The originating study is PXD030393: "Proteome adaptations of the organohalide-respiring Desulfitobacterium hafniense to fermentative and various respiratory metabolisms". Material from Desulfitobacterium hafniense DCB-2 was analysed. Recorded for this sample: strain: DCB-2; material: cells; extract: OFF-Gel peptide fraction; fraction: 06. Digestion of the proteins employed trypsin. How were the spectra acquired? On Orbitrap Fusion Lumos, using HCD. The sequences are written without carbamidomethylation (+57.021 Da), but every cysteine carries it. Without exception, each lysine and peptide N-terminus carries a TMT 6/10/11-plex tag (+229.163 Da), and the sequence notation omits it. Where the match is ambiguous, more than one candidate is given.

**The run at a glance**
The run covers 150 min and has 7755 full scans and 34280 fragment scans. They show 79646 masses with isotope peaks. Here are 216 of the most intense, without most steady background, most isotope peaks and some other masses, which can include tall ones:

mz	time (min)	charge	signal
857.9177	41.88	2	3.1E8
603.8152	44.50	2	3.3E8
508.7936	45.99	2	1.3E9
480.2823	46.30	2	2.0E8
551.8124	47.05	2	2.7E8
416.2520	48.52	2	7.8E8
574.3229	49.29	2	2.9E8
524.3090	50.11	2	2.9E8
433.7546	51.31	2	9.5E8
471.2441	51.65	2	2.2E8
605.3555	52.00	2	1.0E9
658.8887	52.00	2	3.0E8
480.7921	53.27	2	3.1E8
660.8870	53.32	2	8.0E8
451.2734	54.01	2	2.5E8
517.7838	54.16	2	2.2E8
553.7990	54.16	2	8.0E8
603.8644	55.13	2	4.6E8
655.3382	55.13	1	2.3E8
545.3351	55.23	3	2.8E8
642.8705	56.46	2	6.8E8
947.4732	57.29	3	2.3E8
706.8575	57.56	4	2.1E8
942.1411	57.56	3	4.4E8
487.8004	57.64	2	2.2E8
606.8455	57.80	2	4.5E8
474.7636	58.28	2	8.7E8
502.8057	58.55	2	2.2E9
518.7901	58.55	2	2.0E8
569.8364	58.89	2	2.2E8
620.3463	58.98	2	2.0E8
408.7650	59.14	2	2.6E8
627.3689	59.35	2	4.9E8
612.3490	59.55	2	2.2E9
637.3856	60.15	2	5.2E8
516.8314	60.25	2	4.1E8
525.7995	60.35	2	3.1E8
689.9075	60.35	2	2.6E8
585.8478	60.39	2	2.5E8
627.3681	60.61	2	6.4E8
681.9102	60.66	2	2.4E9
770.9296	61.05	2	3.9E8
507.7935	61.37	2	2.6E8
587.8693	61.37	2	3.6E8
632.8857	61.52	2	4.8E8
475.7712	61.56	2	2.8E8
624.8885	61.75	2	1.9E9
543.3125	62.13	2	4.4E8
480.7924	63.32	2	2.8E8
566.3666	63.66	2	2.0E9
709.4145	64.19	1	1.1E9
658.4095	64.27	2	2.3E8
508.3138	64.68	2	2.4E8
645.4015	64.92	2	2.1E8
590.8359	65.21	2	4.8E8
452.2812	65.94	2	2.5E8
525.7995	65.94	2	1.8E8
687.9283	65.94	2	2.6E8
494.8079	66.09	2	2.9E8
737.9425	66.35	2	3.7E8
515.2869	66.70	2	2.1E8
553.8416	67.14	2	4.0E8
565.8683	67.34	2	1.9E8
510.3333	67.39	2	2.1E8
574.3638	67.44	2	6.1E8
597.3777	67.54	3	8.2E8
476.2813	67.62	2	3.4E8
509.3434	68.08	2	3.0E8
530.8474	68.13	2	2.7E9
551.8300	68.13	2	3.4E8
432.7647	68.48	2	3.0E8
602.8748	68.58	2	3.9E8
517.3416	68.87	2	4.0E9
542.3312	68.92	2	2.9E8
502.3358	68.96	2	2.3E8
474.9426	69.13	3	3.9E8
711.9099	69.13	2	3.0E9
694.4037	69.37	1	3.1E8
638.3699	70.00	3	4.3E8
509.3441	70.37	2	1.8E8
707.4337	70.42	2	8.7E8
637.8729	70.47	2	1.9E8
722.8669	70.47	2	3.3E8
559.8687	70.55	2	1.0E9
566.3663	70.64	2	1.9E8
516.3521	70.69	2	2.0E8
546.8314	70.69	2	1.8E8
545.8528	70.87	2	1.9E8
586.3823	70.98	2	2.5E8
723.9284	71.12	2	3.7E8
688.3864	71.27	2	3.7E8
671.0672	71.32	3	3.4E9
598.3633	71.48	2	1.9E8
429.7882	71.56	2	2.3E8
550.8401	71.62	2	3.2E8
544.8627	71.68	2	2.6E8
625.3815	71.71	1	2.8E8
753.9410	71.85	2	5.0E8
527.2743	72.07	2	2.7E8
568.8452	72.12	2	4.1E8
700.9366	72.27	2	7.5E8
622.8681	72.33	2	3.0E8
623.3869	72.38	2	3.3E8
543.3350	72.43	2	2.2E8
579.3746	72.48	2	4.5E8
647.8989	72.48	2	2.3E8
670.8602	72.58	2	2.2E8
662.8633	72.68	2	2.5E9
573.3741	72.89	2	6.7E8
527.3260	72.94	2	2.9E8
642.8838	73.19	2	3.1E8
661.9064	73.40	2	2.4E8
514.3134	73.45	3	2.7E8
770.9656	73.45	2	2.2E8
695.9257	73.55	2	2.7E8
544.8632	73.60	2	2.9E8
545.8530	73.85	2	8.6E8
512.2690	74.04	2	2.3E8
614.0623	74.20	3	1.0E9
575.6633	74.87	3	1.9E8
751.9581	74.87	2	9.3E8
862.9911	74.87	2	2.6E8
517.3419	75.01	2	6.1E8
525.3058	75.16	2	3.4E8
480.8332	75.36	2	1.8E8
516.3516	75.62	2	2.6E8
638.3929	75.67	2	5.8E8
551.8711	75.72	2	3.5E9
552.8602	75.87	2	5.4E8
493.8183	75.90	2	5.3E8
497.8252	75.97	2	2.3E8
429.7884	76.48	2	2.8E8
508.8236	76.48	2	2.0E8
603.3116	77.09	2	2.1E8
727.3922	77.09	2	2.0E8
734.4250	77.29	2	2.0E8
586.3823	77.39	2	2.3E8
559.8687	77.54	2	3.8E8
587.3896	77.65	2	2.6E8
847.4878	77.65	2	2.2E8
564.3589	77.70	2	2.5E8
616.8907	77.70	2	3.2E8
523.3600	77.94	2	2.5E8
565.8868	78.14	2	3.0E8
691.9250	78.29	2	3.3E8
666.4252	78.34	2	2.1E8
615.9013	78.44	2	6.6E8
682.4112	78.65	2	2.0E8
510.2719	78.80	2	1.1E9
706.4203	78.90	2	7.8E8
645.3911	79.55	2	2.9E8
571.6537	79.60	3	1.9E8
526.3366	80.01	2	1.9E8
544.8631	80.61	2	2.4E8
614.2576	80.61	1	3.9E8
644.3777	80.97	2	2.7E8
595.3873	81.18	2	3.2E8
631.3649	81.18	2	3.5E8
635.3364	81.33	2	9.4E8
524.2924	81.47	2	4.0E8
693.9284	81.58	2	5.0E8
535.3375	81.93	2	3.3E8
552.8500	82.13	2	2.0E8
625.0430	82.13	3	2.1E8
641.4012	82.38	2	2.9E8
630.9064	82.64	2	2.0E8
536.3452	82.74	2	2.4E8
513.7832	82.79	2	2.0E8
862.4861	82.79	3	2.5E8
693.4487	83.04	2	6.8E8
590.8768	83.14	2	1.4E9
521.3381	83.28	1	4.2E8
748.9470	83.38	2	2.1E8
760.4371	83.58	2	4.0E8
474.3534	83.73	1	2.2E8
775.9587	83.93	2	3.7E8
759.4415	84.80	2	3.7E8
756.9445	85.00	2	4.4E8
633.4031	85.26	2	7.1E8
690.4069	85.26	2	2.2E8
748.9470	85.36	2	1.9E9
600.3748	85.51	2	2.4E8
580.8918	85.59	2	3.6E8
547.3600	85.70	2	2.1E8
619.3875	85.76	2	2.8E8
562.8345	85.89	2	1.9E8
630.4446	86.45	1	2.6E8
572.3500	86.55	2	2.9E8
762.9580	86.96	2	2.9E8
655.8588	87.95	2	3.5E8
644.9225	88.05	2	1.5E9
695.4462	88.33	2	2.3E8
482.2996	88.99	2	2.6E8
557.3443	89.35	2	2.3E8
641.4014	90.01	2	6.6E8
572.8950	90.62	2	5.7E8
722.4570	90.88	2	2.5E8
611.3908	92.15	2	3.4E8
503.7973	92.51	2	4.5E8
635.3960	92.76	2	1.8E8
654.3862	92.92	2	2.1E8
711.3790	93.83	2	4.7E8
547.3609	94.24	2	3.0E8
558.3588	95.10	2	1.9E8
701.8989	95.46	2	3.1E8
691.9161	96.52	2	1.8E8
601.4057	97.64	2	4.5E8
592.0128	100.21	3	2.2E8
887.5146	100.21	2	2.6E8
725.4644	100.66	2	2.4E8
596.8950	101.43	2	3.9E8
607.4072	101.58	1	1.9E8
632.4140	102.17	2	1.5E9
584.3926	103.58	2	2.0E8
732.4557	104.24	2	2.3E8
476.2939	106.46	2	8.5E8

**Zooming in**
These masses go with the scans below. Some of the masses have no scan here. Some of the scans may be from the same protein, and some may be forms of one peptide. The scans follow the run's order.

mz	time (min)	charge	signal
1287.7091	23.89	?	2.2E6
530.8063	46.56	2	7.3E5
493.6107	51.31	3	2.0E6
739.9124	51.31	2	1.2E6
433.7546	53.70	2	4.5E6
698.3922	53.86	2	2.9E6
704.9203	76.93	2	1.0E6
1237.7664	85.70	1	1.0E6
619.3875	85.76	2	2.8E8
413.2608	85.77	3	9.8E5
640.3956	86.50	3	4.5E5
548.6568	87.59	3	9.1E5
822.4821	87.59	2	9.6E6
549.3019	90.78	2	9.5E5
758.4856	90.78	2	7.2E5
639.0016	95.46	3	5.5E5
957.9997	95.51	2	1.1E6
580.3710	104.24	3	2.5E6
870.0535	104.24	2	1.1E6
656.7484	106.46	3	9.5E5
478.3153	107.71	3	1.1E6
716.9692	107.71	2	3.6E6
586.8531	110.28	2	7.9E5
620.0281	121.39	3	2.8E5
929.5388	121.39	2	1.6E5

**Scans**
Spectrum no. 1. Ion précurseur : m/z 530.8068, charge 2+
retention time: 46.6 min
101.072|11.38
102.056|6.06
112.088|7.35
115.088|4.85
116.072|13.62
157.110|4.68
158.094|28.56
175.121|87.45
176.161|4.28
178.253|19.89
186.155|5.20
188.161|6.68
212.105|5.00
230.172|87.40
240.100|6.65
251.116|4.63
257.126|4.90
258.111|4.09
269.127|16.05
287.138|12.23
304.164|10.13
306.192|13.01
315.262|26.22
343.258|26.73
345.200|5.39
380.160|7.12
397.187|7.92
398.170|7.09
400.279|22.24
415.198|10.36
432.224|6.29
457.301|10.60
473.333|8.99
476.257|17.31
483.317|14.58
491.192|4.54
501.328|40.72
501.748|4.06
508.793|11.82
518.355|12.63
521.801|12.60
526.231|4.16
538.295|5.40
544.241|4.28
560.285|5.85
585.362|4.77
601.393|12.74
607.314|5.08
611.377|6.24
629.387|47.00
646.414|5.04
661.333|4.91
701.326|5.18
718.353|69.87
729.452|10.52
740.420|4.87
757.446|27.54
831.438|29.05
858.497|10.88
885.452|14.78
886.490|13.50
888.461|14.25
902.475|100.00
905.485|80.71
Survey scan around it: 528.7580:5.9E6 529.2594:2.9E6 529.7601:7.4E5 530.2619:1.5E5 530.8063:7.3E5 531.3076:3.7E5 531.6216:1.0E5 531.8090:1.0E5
Assignments:
175.12: y1+ +R
304.16: y2+ +E
432.22: y3+ +Q
560.29: y4+ +Q
661.33: y5+ +T
718.35: y6+ +G
343.26: b1+ +I
400.28: b2+ +G
501.33: b3+ +T
629.39: b4+ +Q
757.45: b5+ +Q
886.49: b6+ +E
157.11: y1-H2O+
158.09: y1-NH3+
287.14: y2-NH3+
415.20: y3-NH3+
701.33: y6-NH3+
483.32: b3-H2O+
611.38: b4-H2O+
740.42: b5-NH3+
315.26: a1+
473.33: a3+
601.39: a4+
729.45: a5+
858.50: a6+
521.80: p-H2O++
240.10: internal-QE-H2O
257.13: internal-QQ
258.11: internal-QE
101.07: Imm-Q
102.06: Imm-E
112.09: Imm-R-NH3
230.17: intact tag
ID: IGTQQER
How sure: secure
Runners-up: none found
Protein: aminodeoxychorismate synthase (Dhaf_4443, B8FVP6)

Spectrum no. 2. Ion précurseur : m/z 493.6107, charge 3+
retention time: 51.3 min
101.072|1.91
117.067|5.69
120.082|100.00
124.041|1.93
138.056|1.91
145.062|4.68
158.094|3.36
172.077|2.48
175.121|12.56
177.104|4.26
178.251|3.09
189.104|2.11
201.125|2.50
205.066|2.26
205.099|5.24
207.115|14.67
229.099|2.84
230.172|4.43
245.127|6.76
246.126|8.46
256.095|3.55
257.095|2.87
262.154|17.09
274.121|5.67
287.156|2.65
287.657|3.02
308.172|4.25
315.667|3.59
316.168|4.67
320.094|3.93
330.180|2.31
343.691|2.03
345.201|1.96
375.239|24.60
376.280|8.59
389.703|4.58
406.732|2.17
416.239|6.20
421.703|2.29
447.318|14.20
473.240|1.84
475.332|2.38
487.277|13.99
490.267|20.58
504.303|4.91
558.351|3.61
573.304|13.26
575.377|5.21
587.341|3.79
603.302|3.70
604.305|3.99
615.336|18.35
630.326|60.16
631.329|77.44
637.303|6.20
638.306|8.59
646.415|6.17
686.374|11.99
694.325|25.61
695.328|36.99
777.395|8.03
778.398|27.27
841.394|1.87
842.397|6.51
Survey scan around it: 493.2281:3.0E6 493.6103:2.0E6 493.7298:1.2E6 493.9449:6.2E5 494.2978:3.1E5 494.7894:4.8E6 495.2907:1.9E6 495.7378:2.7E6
Assignments:
376.28: y1+ +K
447.32: y2+ +A
575.38: y3+ +Q
646.42: y4+ +A
345.20: b1+ +D
416.24: b2+ +A
487.28: b3+ +A
615.34: b4+ +Q
686.37: b5+ +A
558.35: y3-NH3+
587.34: a4+
101.07: Imm-Q
230.17: intact tag
ID: DAAQAM(+15.99)AQAK
How sure: probable
Runners-up: none found
Protein: Tetratricopeptide repeat protein (Dhaf_3013, B8FYW3)

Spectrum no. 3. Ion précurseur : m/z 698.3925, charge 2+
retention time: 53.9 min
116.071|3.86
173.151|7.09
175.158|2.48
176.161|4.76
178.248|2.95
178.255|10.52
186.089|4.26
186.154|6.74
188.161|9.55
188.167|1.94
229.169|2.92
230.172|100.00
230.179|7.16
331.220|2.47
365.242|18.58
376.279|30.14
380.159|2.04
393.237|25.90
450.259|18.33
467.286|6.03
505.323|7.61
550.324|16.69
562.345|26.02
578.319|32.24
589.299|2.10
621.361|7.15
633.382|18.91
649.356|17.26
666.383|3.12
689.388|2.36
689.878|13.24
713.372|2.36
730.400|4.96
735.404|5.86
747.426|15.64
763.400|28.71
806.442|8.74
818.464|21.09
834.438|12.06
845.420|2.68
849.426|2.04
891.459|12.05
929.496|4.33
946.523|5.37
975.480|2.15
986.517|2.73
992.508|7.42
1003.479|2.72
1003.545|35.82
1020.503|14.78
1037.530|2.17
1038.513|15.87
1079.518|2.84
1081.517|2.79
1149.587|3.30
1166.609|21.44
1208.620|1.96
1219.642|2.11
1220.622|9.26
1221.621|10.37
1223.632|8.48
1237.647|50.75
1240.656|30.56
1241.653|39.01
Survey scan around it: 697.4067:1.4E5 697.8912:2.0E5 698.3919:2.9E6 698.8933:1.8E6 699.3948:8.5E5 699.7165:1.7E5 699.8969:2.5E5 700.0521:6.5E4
Assignments:
376.28: y1+ +K
505.32: y2+ +E
562.35: y3+ +G
633.38: y4+ +A
747.43: y5+ +N
818.46: y6+ +A
946.52: y7+ +Q
1003.55: y8+ +G
393.24: b1+ +Y
450.26: b2+ +G
578.32: b3+ +Q
649.36: b4+ +A
763.40: b5+ +N
834.44: b6+ +A
891.46: b7+ +G
1020.50: b8+ +E
730.40: y5-NH3+
929.50: y7-NH3+
986.52: y8-NH3+
1003.48: b8-NH3+
365.24: a1+
550.32: a3+
621.36: a4+
735.40: a5+
806.44: a6+
992.51: a8+
689.39: p-H2O++
689.88: p-NH3++
186.09: internal-GQ
230.17: intact tag
ID: YGQANAGEK
How sure: secure
Runners-up: none found
Protein: Threonine--tRNA ligase (thrS, B8FZH0)

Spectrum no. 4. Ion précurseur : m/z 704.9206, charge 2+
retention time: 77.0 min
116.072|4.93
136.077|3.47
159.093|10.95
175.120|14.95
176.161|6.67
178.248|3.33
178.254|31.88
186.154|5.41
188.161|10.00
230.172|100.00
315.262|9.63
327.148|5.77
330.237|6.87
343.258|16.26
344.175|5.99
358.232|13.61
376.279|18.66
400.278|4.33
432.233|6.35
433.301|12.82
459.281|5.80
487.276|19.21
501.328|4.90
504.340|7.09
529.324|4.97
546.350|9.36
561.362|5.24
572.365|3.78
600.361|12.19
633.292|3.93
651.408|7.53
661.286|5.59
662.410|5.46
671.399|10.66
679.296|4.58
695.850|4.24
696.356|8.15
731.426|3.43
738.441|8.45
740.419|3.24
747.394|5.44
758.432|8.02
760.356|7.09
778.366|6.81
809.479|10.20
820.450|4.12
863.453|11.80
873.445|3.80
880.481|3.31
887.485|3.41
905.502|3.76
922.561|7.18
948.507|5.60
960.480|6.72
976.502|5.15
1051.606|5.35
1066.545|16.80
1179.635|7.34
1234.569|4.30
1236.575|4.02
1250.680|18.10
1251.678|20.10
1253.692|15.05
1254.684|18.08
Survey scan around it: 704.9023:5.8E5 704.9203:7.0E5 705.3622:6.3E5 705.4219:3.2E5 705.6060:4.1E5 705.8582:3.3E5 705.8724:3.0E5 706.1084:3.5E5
Assignments:
376.28: y1+ +K
504.34: y2+ +Q
651.41: y3+ +F
738.44: y4+ +S
809.48: y5+ +A
922.56: y6+ +L
1051.61: y7+ +E
358.23: b1+ +Q
487.28: b2+ +E
600.36: b3+ +L
671.40: b4+ +A
758.43: b5+ +S
905.50: b6+ +F
740.42: b5-H2O+
887.49: b6-H2O+
330.24: a1+
459.28: a2+
572.37: a3+
230.17: intact tag
ID: QELASFQK
How sure: secure
Runners-up: none found
Protein: Carbamoyltransferase (Dhaf_3636, B8FQW6)

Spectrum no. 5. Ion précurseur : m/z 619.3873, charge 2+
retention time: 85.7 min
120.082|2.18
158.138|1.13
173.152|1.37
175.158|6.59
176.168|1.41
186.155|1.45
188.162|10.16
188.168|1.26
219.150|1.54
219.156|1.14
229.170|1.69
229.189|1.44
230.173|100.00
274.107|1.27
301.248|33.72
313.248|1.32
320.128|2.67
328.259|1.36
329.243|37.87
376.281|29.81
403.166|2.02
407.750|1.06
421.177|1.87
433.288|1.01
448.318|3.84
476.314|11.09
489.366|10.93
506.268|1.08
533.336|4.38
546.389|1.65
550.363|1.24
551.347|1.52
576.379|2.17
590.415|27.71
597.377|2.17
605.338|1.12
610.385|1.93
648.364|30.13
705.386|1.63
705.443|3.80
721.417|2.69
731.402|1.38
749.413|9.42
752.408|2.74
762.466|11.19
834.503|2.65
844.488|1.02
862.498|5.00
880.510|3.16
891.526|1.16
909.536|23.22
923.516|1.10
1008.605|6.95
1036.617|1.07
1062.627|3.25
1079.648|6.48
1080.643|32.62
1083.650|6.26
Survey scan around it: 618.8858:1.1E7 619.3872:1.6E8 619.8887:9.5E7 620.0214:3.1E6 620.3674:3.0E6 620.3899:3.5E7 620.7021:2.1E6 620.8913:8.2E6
Assignments:
376.28: y1+ +K
489.37: y2+ +L
590.42: y3+ +T
705.44: y4+ +D
762.47: y5+ +G
909.54: y6+ +F
329.24: b1+ +V
476.31: b2+ +F
533.34: b3+ +G
648.36: b4+ +D
749.41: b5+ +T
862.50: b6+ +L
891.53: y6-H2O+
731.40: b5-H2O+
844.49: b6-H2O+
301.25: a1+
448.32: a2+
721.42: a5+
834.50: a6+
610.39: p-H2O++
274.11: internal-GDT
320.13: internal-FGD
421.18: internal-FGDT
120.08: Imm-F
230.17: intact tag
ID: VFGDTLK
How sure: secure
Runners-up: none found
Protein: L-lactate permease (Dhaf_3406, B8FPJ2)

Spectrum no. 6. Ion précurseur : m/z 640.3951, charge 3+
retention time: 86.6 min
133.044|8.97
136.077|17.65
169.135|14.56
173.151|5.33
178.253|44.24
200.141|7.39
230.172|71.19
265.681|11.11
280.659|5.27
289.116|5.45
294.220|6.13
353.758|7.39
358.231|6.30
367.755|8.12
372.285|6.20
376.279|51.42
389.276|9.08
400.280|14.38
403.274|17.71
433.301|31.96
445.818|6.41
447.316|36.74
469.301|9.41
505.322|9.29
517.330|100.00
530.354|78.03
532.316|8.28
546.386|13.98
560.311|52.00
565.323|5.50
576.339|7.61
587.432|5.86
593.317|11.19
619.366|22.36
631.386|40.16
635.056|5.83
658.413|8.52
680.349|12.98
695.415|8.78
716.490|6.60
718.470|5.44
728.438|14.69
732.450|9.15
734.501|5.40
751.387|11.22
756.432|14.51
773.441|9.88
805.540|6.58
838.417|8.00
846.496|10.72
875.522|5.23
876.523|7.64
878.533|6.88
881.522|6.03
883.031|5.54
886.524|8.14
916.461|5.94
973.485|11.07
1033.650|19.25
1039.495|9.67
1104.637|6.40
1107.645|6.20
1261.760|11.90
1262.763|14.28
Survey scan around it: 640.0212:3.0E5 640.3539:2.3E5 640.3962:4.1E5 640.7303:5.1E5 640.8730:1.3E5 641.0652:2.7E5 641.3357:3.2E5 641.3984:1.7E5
Assignments:
376.28: y1+ +K
433.30: y2+ +G
530.35: y3+ +P
265.68: y3++
658.41: y4+ +Q
773.44: y5+ +D
886.52: y6+ +I
587.43: b1+ +K
294.22: b1++
734.50: b2+ +F
367.76: b2++
805.54: b3+ +A
403.27: b3++
1033.65: b5+ +LD
517.33: b5++
1261.76: b7+ +ID
631.39: b7++
695.42: b8++ +Q
716.49: b2-H2O+
230.17: intact tag
1262.76: b7+ isotope
ID: KFALDIDQPGK
How sure: secure
Runners-up: none found
Protein: VanW family protein (Dhaf_3060, B8G022)

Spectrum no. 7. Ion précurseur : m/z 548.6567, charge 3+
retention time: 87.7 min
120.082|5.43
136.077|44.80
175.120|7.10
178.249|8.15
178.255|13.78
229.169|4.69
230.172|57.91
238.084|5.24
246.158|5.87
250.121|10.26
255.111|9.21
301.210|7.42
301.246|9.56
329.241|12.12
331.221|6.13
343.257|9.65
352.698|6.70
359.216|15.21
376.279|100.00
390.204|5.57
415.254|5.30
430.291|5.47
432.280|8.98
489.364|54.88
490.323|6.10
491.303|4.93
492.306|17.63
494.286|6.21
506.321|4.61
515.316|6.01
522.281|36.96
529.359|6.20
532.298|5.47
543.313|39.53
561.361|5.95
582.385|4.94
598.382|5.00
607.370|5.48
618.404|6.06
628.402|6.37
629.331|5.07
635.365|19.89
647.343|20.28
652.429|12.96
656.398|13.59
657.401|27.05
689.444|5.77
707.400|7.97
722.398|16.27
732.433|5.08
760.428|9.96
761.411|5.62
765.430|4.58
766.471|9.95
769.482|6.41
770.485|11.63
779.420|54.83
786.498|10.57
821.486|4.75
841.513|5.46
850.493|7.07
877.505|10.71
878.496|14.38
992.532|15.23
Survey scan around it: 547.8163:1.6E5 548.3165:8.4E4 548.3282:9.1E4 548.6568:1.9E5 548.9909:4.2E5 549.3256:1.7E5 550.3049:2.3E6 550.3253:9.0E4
Assignments:
376.28: y1+ +K
489.36: y2+ +I
652.43: y3+ +Y
766.47: y4+ +N
359.22: b1+ +E
522.28: b2+ +Y
635.37: b3+ +I
722.40: b4+ +S
779.42: b5+ +G
878.50: b6+ +V
992.53: b7+ +N
761.41: b5-H2O+
331.22: a1+
494.29: a2+
607.37: a3+
850.49: a6+
136.08: Imm-Y
230.17: intact tag
ID: EYISGVNYIK
How sure: secure
Runners-up: none found
Protein: DUF4446 domain-containing protein (Dhaf_4951, B8G0K7)

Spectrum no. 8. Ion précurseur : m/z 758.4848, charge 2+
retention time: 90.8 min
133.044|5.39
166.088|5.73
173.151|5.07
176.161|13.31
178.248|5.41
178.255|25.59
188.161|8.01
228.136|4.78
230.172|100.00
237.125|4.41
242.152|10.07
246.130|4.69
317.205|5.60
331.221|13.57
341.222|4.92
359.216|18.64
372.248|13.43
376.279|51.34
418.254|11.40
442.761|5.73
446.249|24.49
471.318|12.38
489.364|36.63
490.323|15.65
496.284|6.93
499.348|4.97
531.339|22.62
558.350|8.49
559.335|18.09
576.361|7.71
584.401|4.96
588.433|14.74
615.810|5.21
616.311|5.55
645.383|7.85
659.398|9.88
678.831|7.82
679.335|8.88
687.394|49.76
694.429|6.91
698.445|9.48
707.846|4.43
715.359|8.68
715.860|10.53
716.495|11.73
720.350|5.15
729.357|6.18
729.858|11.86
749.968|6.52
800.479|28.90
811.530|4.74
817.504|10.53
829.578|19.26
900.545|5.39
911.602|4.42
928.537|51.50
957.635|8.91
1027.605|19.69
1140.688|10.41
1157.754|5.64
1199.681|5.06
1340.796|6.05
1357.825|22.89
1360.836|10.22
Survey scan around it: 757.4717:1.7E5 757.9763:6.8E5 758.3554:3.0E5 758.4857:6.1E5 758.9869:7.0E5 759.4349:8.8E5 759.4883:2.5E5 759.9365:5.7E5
Assignments:
376.28: y1+ +K
489.36: y2+ +I
588.43: y3+ +V
716.50: y4+ +Q
829.58: y5+ +L
957.64: y6+ +Q
1157.75: y8+ +SL
359.22: b1+ +E
446.25: b2+ +S
559.34: b3+ +L
687.39: b4+ +Q
800.48: b5+ +L
928.54: b6+ +Q
1027.61: b7+ +V
1140.69: b8+ +I
331.22: a1+
418.25: a2+
531.34: a3+
659.40: a4+
900.55: a6+
749.97: p-NH3++
228.14: internal-QV
242.15: internal-LQ
341.22: internal-LQV
230.17: intact tag
ID: ESLQLQVIK
How sure: secure
Runners-up: none found
Protein: DNA 3'-5' helicase (Dhaf_0673, B8FVV2)

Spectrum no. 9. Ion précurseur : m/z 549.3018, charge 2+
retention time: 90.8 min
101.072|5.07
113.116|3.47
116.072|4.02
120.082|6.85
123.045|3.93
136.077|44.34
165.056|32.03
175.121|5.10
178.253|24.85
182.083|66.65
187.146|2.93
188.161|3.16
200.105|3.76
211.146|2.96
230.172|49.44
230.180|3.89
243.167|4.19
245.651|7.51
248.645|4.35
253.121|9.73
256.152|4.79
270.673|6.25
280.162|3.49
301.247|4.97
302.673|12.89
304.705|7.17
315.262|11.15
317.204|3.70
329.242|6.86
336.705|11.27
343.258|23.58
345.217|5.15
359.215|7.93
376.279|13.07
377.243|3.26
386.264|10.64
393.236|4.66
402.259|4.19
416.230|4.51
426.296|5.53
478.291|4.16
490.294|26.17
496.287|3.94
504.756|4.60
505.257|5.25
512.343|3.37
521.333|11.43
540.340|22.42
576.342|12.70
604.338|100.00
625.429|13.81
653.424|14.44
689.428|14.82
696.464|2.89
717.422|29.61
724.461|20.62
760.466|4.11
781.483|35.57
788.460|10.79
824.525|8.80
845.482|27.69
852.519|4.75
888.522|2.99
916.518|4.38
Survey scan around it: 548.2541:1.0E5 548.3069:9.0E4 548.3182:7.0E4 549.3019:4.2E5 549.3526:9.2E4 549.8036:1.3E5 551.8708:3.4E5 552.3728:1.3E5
Assignments:
182.08: y1+ +Y
253.12: y2+ +A
343.26: b1+ +L
490.29: b2+ +M(+15.99)
604.34: b3+ +N
717.42: b4+ +L
788.46: b5+ +A
845.48: b6+ +G
916.52: b7+ +A
426.30: b2-CH4SO+
540.34: b3-CH4SO+
653.42: b4-CH4SO+
724.46: b5-CH4SO+
781.48: b6-CH4SO+
852.52: b7-CH4SO+
315.26: a1+
576.34: a3+
689.43: a4+
760.47: a5+
888.52: a7+
200.11: internal-AGA
136.08: Imm-Y
230.17: intact tag
ID: LM(+15.99)NLAGAY
How sure: secure
Runners-up: none found
Protein: Threonine--tRNA ligase (thrS, B8FZH0)

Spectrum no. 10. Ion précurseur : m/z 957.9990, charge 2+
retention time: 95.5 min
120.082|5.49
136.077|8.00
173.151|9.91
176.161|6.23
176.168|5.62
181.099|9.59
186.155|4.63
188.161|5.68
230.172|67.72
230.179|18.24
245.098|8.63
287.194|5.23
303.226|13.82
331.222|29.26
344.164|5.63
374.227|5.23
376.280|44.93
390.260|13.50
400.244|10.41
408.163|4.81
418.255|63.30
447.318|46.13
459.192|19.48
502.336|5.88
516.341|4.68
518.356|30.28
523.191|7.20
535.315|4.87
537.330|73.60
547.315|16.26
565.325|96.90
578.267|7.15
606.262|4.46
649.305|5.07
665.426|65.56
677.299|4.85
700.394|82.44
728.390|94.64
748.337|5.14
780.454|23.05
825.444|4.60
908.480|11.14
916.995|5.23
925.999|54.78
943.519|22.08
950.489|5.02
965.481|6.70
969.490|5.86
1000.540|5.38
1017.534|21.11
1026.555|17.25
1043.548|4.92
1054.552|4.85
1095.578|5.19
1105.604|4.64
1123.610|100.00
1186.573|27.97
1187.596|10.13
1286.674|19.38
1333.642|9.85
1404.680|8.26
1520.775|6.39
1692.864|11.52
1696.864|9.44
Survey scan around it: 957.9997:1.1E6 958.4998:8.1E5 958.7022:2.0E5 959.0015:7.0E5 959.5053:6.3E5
Assignments:
376.28: y1+ +K
447.32: y2+ +A
518.36: y3+ +A
665.43: y4+ +F
780.45: y5+ +D
943.52: y6+ +Y
331.22: b1+ +T
418.26: b2+ +S
565.33: b3+ +F
728.39: b4+ +Y
825.44: b5+ +P
1026.56: y7-CH4SO+
1123.61: y8-CH4SO+
1286.67: y9-CH4SO+
1333.64: y9-NH3+
1520.78: y11-CH4SO+
400.24: b2-H2O+
547.32: b3-H2O+
908.48: b6-CH4SO+
1186.57: b8-CH4SO+
1404.68: b10-CH4SO+
303.23: a1+
390.26: a2+
537.33: a3+
700.39: a4+
926.00: p-CH4SO++
245.10: internal-PM(+15.99)
408.16: internal-YPM(+15.99)
523.19: internal-PM(+15.99)YD
120.08: Imm-F
136.08: Imm-Y
230.17: intact tag
ID: TSFYPM(+15.99)YDFAAK
How sure: secure
Runners-up: none found
Protein: Periplasmic solute binding protein (Dhaf_0042, B8FY06)

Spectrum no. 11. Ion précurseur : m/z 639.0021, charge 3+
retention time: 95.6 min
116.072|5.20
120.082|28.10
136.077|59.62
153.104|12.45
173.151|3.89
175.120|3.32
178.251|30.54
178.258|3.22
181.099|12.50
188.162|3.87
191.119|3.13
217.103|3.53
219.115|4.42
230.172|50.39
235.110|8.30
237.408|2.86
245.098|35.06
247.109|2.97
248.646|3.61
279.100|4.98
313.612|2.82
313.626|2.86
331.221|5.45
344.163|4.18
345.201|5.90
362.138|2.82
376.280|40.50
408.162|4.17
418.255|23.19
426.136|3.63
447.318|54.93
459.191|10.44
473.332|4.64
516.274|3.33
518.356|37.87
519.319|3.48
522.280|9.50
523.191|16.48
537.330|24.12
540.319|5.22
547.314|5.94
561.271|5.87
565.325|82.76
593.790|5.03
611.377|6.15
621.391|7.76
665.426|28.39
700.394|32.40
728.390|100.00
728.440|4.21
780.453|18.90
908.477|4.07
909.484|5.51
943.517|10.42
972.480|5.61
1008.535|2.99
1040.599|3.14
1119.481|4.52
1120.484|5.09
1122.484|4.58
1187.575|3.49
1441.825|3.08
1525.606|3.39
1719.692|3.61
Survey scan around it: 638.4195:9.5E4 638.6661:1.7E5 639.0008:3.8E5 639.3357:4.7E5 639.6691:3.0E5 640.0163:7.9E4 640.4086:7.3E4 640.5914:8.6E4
The same neutral mass as scan 10, at another charge and at about the same time. The peaks in common include that scan's b3+, b4+, y1+, y2+, y3+, y4+, y5+ and y6+.
Assignments:
376.28: y1+ +K
447.32: y2+ +A
518.36: y3+ +A
665.43: y4+ +F
780.45: y5+ +D
943.52: y6+ +Y
331.22: b1+ +T
418.26: b2+ +S
565.33: b3+ +F
728.39: b4+ +Y
972.48: b6+ +PM(+15.99)
547.31: b3-H2O+
908.48: b6-CH4SO+
537.33: a3+
700.39: a4+
191.12: internal-FA-CO
217.10: internal-PM(+15.99)-CO
219.12: internal-FA
235.11: internal-SF
245.10: internal-PM(+15.99)
279.10: internal-YD
408.16: internal-YPM(+15.99)
426.14: internal-M(+15.99)YD
523.19: internal-PM(+15.99)YD
120.08: Imm-F
136.08: Imm-Y
230.17: intact tag
ID: TSFYPM(+15.99)YDFAAK
How sure: probable
Runners-up: TSFYP(+15.99)MYDFAAK (outside chance)
The peaks do not settle the modification site.
Protein: Periplasmic solute binding protein (Dhaf_0042, B8FY06)

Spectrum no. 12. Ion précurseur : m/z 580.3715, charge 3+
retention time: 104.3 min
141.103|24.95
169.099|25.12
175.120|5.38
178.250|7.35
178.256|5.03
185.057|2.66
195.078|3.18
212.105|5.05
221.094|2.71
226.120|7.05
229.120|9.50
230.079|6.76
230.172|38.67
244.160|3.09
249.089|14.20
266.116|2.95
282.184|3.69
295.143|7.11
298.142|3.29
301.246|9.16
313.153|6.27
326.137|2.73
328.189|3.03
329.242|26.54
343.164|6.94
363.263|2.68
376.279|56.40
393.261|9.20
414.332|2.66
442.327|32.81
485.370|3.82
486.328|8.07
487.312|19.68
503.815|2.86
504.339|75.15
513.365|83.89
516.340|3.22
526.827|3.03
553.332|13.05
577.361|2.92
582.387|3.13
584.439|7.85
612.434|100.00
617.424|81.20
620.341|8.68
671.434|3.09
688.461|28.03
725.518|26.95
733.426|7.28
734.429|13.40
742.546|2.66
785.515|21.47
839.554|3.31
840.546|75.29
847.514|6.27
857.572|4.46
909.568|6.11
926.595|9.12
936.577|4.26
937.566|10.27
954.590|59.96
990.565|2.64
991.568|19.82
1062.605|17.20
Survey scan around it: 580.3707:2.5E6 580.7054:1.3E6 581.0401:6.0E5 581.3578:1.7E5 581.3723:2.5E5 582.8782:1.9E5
Assignments:
376.28: y1+ +K
504.34: y2+ +Q
617.42: y3+ +L
688.46: y4+ +A
785.52: y5+ +P
393.26: y5++
329.24: b1+ +V
442.33: b2+ +I
513.37: b3+ +A
612.43: b4+ +V
725.52: b5+ +L
840.55: b6+ +D
954.59: b7+ +N
486.33: y2-H2O+
487.31: y2-NH3+
244.16: y2-NH3++
671.43: y4-NH3+
936.58: b7-H2O+
937.57: b7-NH3+
301.25: a1+
414.33: a2+
485.37: a3+
584.44: a4+
926.60: a7+
141.10: internal-PA-CO
169.10: internal-PA
212.11: internal-NP
229.12: internal-LD
230.08: internal-DN
282.18: internal-PAL
328.19: internal-VLD
343.16: internal-LDN
230.17: intact tag
ID: VIAVLDNPALQK
How sure: secure
Runners-up: none found
Protein: Tetratricopeptide repeat protein (Dhaf_3013, B8FYW3)

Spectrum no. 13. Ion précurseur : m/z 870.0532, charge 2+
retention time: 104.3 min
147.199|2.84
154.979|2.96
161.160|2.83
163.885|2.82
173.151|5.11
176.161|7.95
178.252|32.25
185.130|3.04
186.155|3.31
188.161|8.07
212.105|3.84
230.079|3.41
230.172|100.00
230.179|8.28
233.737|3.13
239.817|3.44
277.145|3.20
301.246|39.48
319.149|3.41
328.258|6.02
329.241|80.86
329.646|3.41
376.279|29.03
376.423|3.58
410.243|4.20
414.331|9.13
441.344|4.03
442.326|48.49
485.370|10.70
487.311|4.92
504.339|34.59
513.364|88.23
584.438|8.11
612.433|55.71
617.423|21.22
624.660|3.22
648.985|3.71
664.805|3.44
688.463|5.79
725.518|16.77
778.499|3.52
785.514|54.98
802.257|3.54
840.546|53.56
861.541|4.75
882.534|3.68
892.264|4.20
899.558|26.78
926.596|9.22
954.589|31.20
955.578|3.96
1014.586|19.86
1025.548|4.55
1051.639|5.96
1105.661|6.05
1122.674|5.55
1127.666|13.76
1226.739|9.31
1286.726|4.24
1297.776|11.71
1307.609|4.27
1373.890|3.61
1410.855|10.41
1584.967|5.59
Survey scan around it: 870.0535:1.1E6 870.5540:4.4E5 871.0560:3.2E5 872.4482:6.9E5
The same neutral mass as scan 12, at another charge and at about the same time. Recurring here: that scan's b5+, b6+, b7+, y1+, y2+, y3+, y4+ and y5+.
Assignments:
376.28: y1+ +K
504.34: y2+ +Q
617.42: y3+ +L
688.46: y4+ +A
785.51: y5+ +P
899.56: y6+ +N
1014.59: y7+ +D
1127.67: y8+ +L
1226.74: y9+ +V
1297.78: y10+ +A
1410.86: y11+ +I
329.24: b1+ +V
442.33: b2+ +I
513.36: b3+ +A
612.43: b4+ +V
725.52: b5+ +L
840.55: b6+ +D
954.59: b7+ +N
1051.64: b8+ +P
1122.67: b9+ +A
487.31: y2-NH3+
882.53: y6-NH3+
1105.66: b9-NH3+
301.25: a1+
414.33: a2+
485.37: a3+
584.44: a4+
926.60: a7+
861.54: p-NH3++
185.13: internal-IA
212.11: internal-NP
230.08: internal-DN
410.24: internal-PALQ
230.17: intact tag
ID: VIAVLDNPALQK
How sure: secure
Runners-up: none found
Protein: Tetratricopeptide repeat protein (Dhaf_3013, B8FYW3)

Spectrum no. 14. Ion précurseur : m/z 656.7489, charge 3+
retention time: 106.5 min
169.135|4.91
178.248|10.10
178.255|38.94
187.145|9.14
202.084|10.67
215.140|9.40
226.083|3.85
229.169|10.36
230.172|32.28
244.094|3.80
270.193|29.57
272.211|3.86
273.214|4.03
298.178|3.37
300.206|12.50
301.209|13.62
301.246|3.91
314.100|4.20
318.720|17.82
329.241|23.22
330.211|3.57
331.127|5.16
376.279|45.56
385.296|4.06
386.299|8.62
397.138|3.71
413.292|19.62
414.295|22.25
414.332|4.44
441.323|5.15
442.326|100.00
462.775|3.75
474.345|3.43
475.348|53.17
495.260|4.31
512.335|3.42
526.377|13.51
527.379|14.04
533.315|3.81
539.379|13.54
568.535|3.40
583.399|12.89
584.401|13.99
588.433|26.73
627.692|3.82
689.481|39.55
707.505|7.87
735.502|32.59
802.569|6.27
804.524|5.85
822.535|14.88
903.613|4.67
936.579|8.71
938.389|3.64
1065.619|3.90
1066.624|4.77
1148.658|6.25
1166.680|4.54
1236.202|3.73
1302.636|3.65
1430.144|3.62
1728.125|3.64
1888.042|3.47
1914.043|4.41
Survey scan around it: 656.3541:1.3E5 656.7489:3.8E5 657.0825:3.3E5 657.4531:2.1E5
Assignments:
376.28: y1+ +K
475.35: y2+ +V
588.43: y3+ +L
689.48: y4+ +T
802.57: y5+ +I
903.61: y6+ +T
329.24: b1+ +V
442.33: b2+ +L
539.38: b3+ +P
735.50: b5+ +PV
822.54: b6+ +S
936.58: b7+ +N
1065.62: b8+ +E
1166.68: b9+ +T
804.52: b6-H2O+
1148.66: b9-H2O+
301.25: a1+
414.33: a2+
707.51: a5+
187.15: internal-TI-CO
202.08: internal-SN
215.14: internal-TI
226.08: internal-NE-H2O
244.09: internal-NE
331.13: internal-SNE
495.26: internal-PPVSN
230.17: intact tag
1066.62: b8+ isotope
ID: VLPPVSNETITLVK
How sure: secure
Runners-up: none found
Protein: Polar amino acid ABC transporter, inner membrane subunit (Dhaf_4549, B8FWQ2)

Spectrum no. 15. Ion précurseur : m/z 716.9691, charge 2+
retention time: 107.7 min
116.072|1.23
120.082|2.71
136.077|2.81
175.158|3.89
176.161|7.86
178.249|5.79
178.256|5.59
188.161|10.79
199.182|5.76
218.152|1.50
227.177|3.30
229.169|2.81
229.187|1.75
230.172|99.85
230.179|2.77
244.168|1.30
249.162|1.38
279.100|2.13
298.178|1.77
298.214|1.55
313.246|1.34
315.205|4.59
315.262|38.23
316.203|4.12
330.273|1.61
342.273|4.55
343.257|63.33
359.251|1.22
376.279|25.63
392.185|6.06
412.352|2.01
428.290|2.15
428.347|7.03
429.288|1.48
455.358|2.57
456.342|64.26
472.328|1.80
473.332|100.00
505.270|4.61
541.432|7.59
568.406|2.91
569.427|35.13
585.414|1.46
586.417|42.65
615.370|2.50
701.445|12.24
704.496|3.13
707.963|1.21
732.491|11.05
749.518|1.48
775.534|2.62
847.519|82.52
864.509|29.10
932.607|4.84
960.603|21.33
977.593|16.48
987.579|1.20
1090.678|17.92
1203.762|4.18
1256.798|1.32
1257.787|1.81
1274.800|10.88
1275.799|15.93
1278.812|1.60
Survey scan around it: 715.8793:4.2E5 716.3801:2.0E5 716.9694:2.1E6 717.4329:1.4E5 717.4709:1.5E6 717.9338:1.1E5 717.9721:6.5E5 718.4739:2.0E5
Assignments:
376.28: y1+ +K
473.33: y2+ +P
586.42: y3+ +L
701.45: y4+ +D
864.51: y5+ +Y
977.59: y6+ +I
1090.68: y7+ +L
343.26: b1+ +I
456.34: b2+ +L
569.43: b3+ +I
732.49: b4+ +Y
847.52: b5+ +D
960.60: b6+ +L
359.25: y1-NH3+
568.41: y3-H2O+
315.26: a1+
428.35: a2+
541.43: a3+
704.50: a4+
932.61: a6+
707.96: p-H2O++
199.18: internal-LI-CO
227.18: internal-LI
279.10: internal-YD
392.19: internal-IYD
505.27: internal-LIYD
136.08: Imm-Y
230.17: intact tag
ID: ILIYDLPK
How sure: secure
Runners-up: none found
Protein: Transcriptional regulator, Crp/Fnr family (Dhaf_2618, B8FVD5)

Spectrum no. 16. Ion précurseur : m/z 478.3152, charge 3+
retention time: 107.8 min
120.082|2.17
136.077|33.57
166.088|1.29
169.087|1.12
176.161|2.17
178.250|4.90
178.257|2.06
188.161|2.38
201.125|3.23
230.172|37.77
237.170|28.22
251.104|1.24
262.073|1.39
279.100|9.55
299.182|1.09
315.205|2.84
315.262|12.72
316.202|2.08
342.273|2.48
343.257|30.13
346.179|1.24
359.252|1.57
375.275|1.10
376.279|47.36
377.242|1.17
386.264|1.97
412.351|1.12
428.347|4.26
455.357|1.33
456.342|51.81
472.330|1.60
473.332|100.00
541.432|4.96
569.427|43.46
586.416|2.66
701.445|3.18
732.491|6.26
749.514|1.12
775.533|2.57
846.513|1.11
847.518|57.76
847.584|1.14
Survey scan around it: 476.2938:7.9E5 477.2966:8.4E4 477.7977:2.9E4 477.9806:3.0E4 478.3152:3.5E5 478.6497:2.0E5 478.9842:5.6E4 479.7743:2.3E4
The same neutral mass as scan 15, at another charge and at about the same time. Recurring here: scan 15's b2+, b3+, b4+, b5+, y1+, y2+, y3+ and y4+.
Assignments:
376.28: y1+ +K
473.33: y2+ +P
237.17: y2++
586.42: y3+ +L
701.45: y4+ +D
343.26: b1+ +I
456.34: b2+ +L
569.43: b3+ +I
732.49: b4+ +Y
847.52: b5+ +D
359.25: y1-NH3+
315.26: a1+
428.35: a2+
541.43: a3+
251.10: internal-YD-CO
279.10: internal-YD
136.08: Imm-Y
230.17: intact tag
ID: ILIYDLPK
How sure: secure
Runners-up: none found
Protein: Transcriptional regulator, Crp/Fnr family (Dhaf_2618, B8FVD5)

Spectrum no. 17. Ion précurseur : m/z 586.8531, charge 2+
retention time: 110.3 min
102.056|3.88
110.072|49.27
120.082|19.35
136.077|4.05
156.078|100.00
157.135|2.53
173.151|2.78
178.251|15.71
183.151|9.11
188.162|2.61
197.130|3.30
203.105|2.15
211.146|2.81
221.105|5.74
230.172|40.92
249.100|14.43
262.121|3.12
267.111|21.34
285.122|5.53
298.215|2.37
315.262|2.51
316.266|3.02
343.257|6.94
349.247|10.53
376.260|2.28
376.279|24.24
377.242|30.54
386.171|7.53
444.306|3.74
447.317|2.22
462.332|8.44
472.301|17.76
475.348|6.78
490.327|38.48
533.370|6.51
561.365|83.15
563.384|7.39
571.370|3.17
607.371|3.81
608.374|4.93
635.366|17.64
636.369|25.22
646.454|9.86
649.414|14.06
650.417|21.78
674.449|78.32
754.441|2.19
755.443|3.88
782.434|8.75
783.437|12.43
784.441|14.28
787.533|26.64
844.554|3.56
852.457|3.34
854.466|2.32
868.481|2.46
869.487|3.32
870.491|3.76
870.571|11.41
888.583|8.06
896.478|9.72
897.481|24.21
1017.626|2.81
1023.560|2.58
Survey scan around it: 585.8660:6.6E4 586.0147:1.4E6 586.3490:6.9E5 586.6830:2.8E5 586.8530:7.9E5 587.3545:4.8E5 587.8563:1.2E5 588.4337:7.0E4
Assignments:
156.08: y1+ +H
285.12: y2+ +E
386.17: y3+ +T
377.24: b1+ +F
490.33: b2+ +I
561.37: b3+ +A
674.45: b4+ +L
787.53: b5+ +L
888.58: b6+ +T
1017.63: b7+ +E
267.11: y2-H2O+
870.57: b6-H2O+
349.25: a1+
462.33: a2+
533.37: a3+
646.45: a4+
298.22: internal-IAL
102.06: Imm-E
110.07: Imm-H
120.08: Imm-F
230.17: intact tag
ID: FIALLTEH
How sure: secure
Runners-up: none found
Protein: Threonine--tRNA ligase (thrS, B8FZH0)

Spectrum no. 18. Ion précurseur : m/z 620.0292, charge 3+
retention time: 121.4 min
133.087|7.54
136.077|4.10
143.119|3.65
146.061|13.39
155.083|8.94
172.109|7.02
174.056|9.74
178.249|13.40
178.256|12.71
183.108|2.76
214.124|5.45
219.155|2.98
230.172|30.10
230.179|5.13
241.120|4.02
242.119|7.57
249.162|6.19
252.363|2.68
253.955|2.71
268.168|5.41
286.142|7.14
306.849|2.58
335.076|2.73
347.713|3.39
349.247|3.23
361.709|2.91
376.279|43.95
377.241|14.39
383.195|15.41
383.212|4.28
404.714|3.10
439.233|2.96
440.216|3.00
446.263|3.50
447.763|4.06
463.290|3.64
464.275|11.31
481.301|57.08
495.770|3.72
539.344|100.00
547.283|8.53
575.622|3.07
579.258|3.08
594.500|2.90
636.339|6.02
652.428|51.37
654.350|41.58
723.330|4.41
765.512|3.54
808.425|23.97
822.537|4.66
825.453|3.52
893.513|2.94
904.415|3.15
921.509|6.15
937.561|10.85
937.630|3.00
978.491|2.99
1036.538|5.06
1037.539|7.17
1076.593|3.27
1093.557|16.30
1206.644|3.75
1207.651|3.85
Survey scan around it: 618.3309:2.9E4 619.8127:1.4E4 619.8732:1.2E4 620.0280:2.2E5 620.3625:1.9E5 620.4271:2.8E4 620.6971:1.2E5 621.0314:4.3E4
Assignments:
376.28: y1+ +K
539.34: y2+ +Y
652.43: y3+ +I
765.51: y4+ +L
822.54: y5+ +G
937.56: y6+ +D
377.24: b1+ +F
464.28: b2+ +S
654.35: b3+ +W(+3.99)
808.43: b5+ +PG
921.51: b6+ +L
1036.54: b7+ +D
1093.56: b8+ +G
1206.64: b9+ +L
446.26: b2-H2O+
636.34: b3-H2O+
349.25: a1+
893.51: a6+
155.08: internal-PG
268.17: internal-PGL
286.14: internal-GLD
383.20: internal-PGLD
440.22: internal-PGLDG
136.08: Imm-Y
230.17: intact tag
1207.65: b9+ isotope
ID: FSW(+3.99)PGLDGLIYK
How sure: probable
Runners-up: none found
Protein: L-lactate permease (Dhaf_3406, B8FPJ2)

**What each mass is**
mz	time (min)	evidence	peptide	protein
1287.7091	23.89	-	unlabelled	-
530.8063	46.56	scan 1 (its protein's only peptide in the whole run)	IGTQQER	aminodeoxychorismate synthase (B8FVP6) (rests on one peptide)
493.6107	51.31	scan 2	DAAQAM(+15.99)AQAK	Tetratricopeptide repeat protein (B8FYW3)
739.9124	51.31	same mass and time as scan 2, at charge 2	DAAQAM(+15.99)AQAK	Tetratricopeptide repeat protein (B8FYW3)
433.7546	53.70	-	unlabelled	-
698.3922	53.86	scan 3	YGQANAGEK	thrS
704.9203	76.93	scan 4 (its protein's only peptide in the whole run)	QELASFQK	Carbamoyltransferase (B8FQW6) (rests on one peptide)
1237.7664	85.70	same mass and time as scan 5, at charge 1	VFGDTLK	L-lactate permease (B8FPJ2)
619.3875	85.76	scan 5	VFGDTLK	L-lactate permease (B8FPJ2)
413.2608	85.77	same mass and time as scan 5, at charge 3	VFGDTLK	L-lactate permease (B8FPJ2)
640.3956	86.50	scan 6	KFALDIDQPGK	VanW family protein (B8G022)
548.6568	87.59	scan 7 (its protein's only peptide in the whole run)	EYISGVNYIK	DUF4446 domain-containing protein (B8G0K7) (rests on one peptide)
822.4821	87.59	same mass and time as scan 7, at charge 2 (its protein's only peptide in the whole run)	EYISGVNYIK	DUF4446 domain-containing protein (B8G0K7) (rests on one peptide)
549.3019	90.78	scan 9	LM(+15.99)NLAGAY	thrS
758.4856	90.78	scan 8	ESLQLQVIK	DNA 3'-5' helicase (B8FVV2)
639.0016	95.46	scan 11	TSFYPM(+15.99)YDFAAK (site uncertain)	Periplasmic solute binding protein (B8FY06)
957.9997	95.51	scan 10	TSFYPM(+15.99)YDFAAK	Periplasmic solute binding protein (B8FY06)
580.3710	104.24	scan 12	VIAVLDNPALQK	Tetratricopeptide repeat protein (B8FYW3)
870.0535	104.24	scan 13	VIAVLDNPALQK	Tetratricopeptide repeat protein (B8FYW3)
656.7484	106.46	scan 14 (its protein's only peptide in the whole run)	VLPPVSNETITLVK	Polar amino acid ABC transporter, inner membrane subunit (B8FWQ2) (rests on one peptide)
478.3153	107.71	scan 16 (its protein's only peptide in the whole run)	ILIYDLPK	Transcriptional regulator, Crp/Fnr family (B8FVD5) (rests on one peptide)
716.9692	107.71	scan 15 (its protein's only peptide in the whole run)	ILIYDLPK	Transcriptional regulator, Crp/Fnr family (B8FVD5) (rests on one peptide)
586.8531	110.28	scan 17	FIALLTEH	thrS
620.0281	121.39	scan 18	FSW(+3.99)PGLDGLIYK	L-lactate permease (B8FPJ2)
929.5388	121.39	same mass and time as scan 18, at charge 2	FSW(+3.99)PGLDGLIYK	L-lactate permease (B8FPJ2)

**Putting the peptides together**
- Scans 2, 12 and 13: 2 peptides of Tetratricopeptide repeat protein (Dhaf_3013, B8FYW3). These scans cover residues 128-139 and 315-324 of its 340 residues.
- Scans 3, 9 and 17: 3 peptides of Threonine--tRNA ligase (thrS, B8FZH0). These scans cover residues 198-205, 520-527 and 610-618 of its 639 residues.
- Scans 5 and 18: 2 peptides of L-lactate permease (Dhaf_3406, B8FPJ2). These scans cover residues 332-343 and 391-397 of its 554 residues.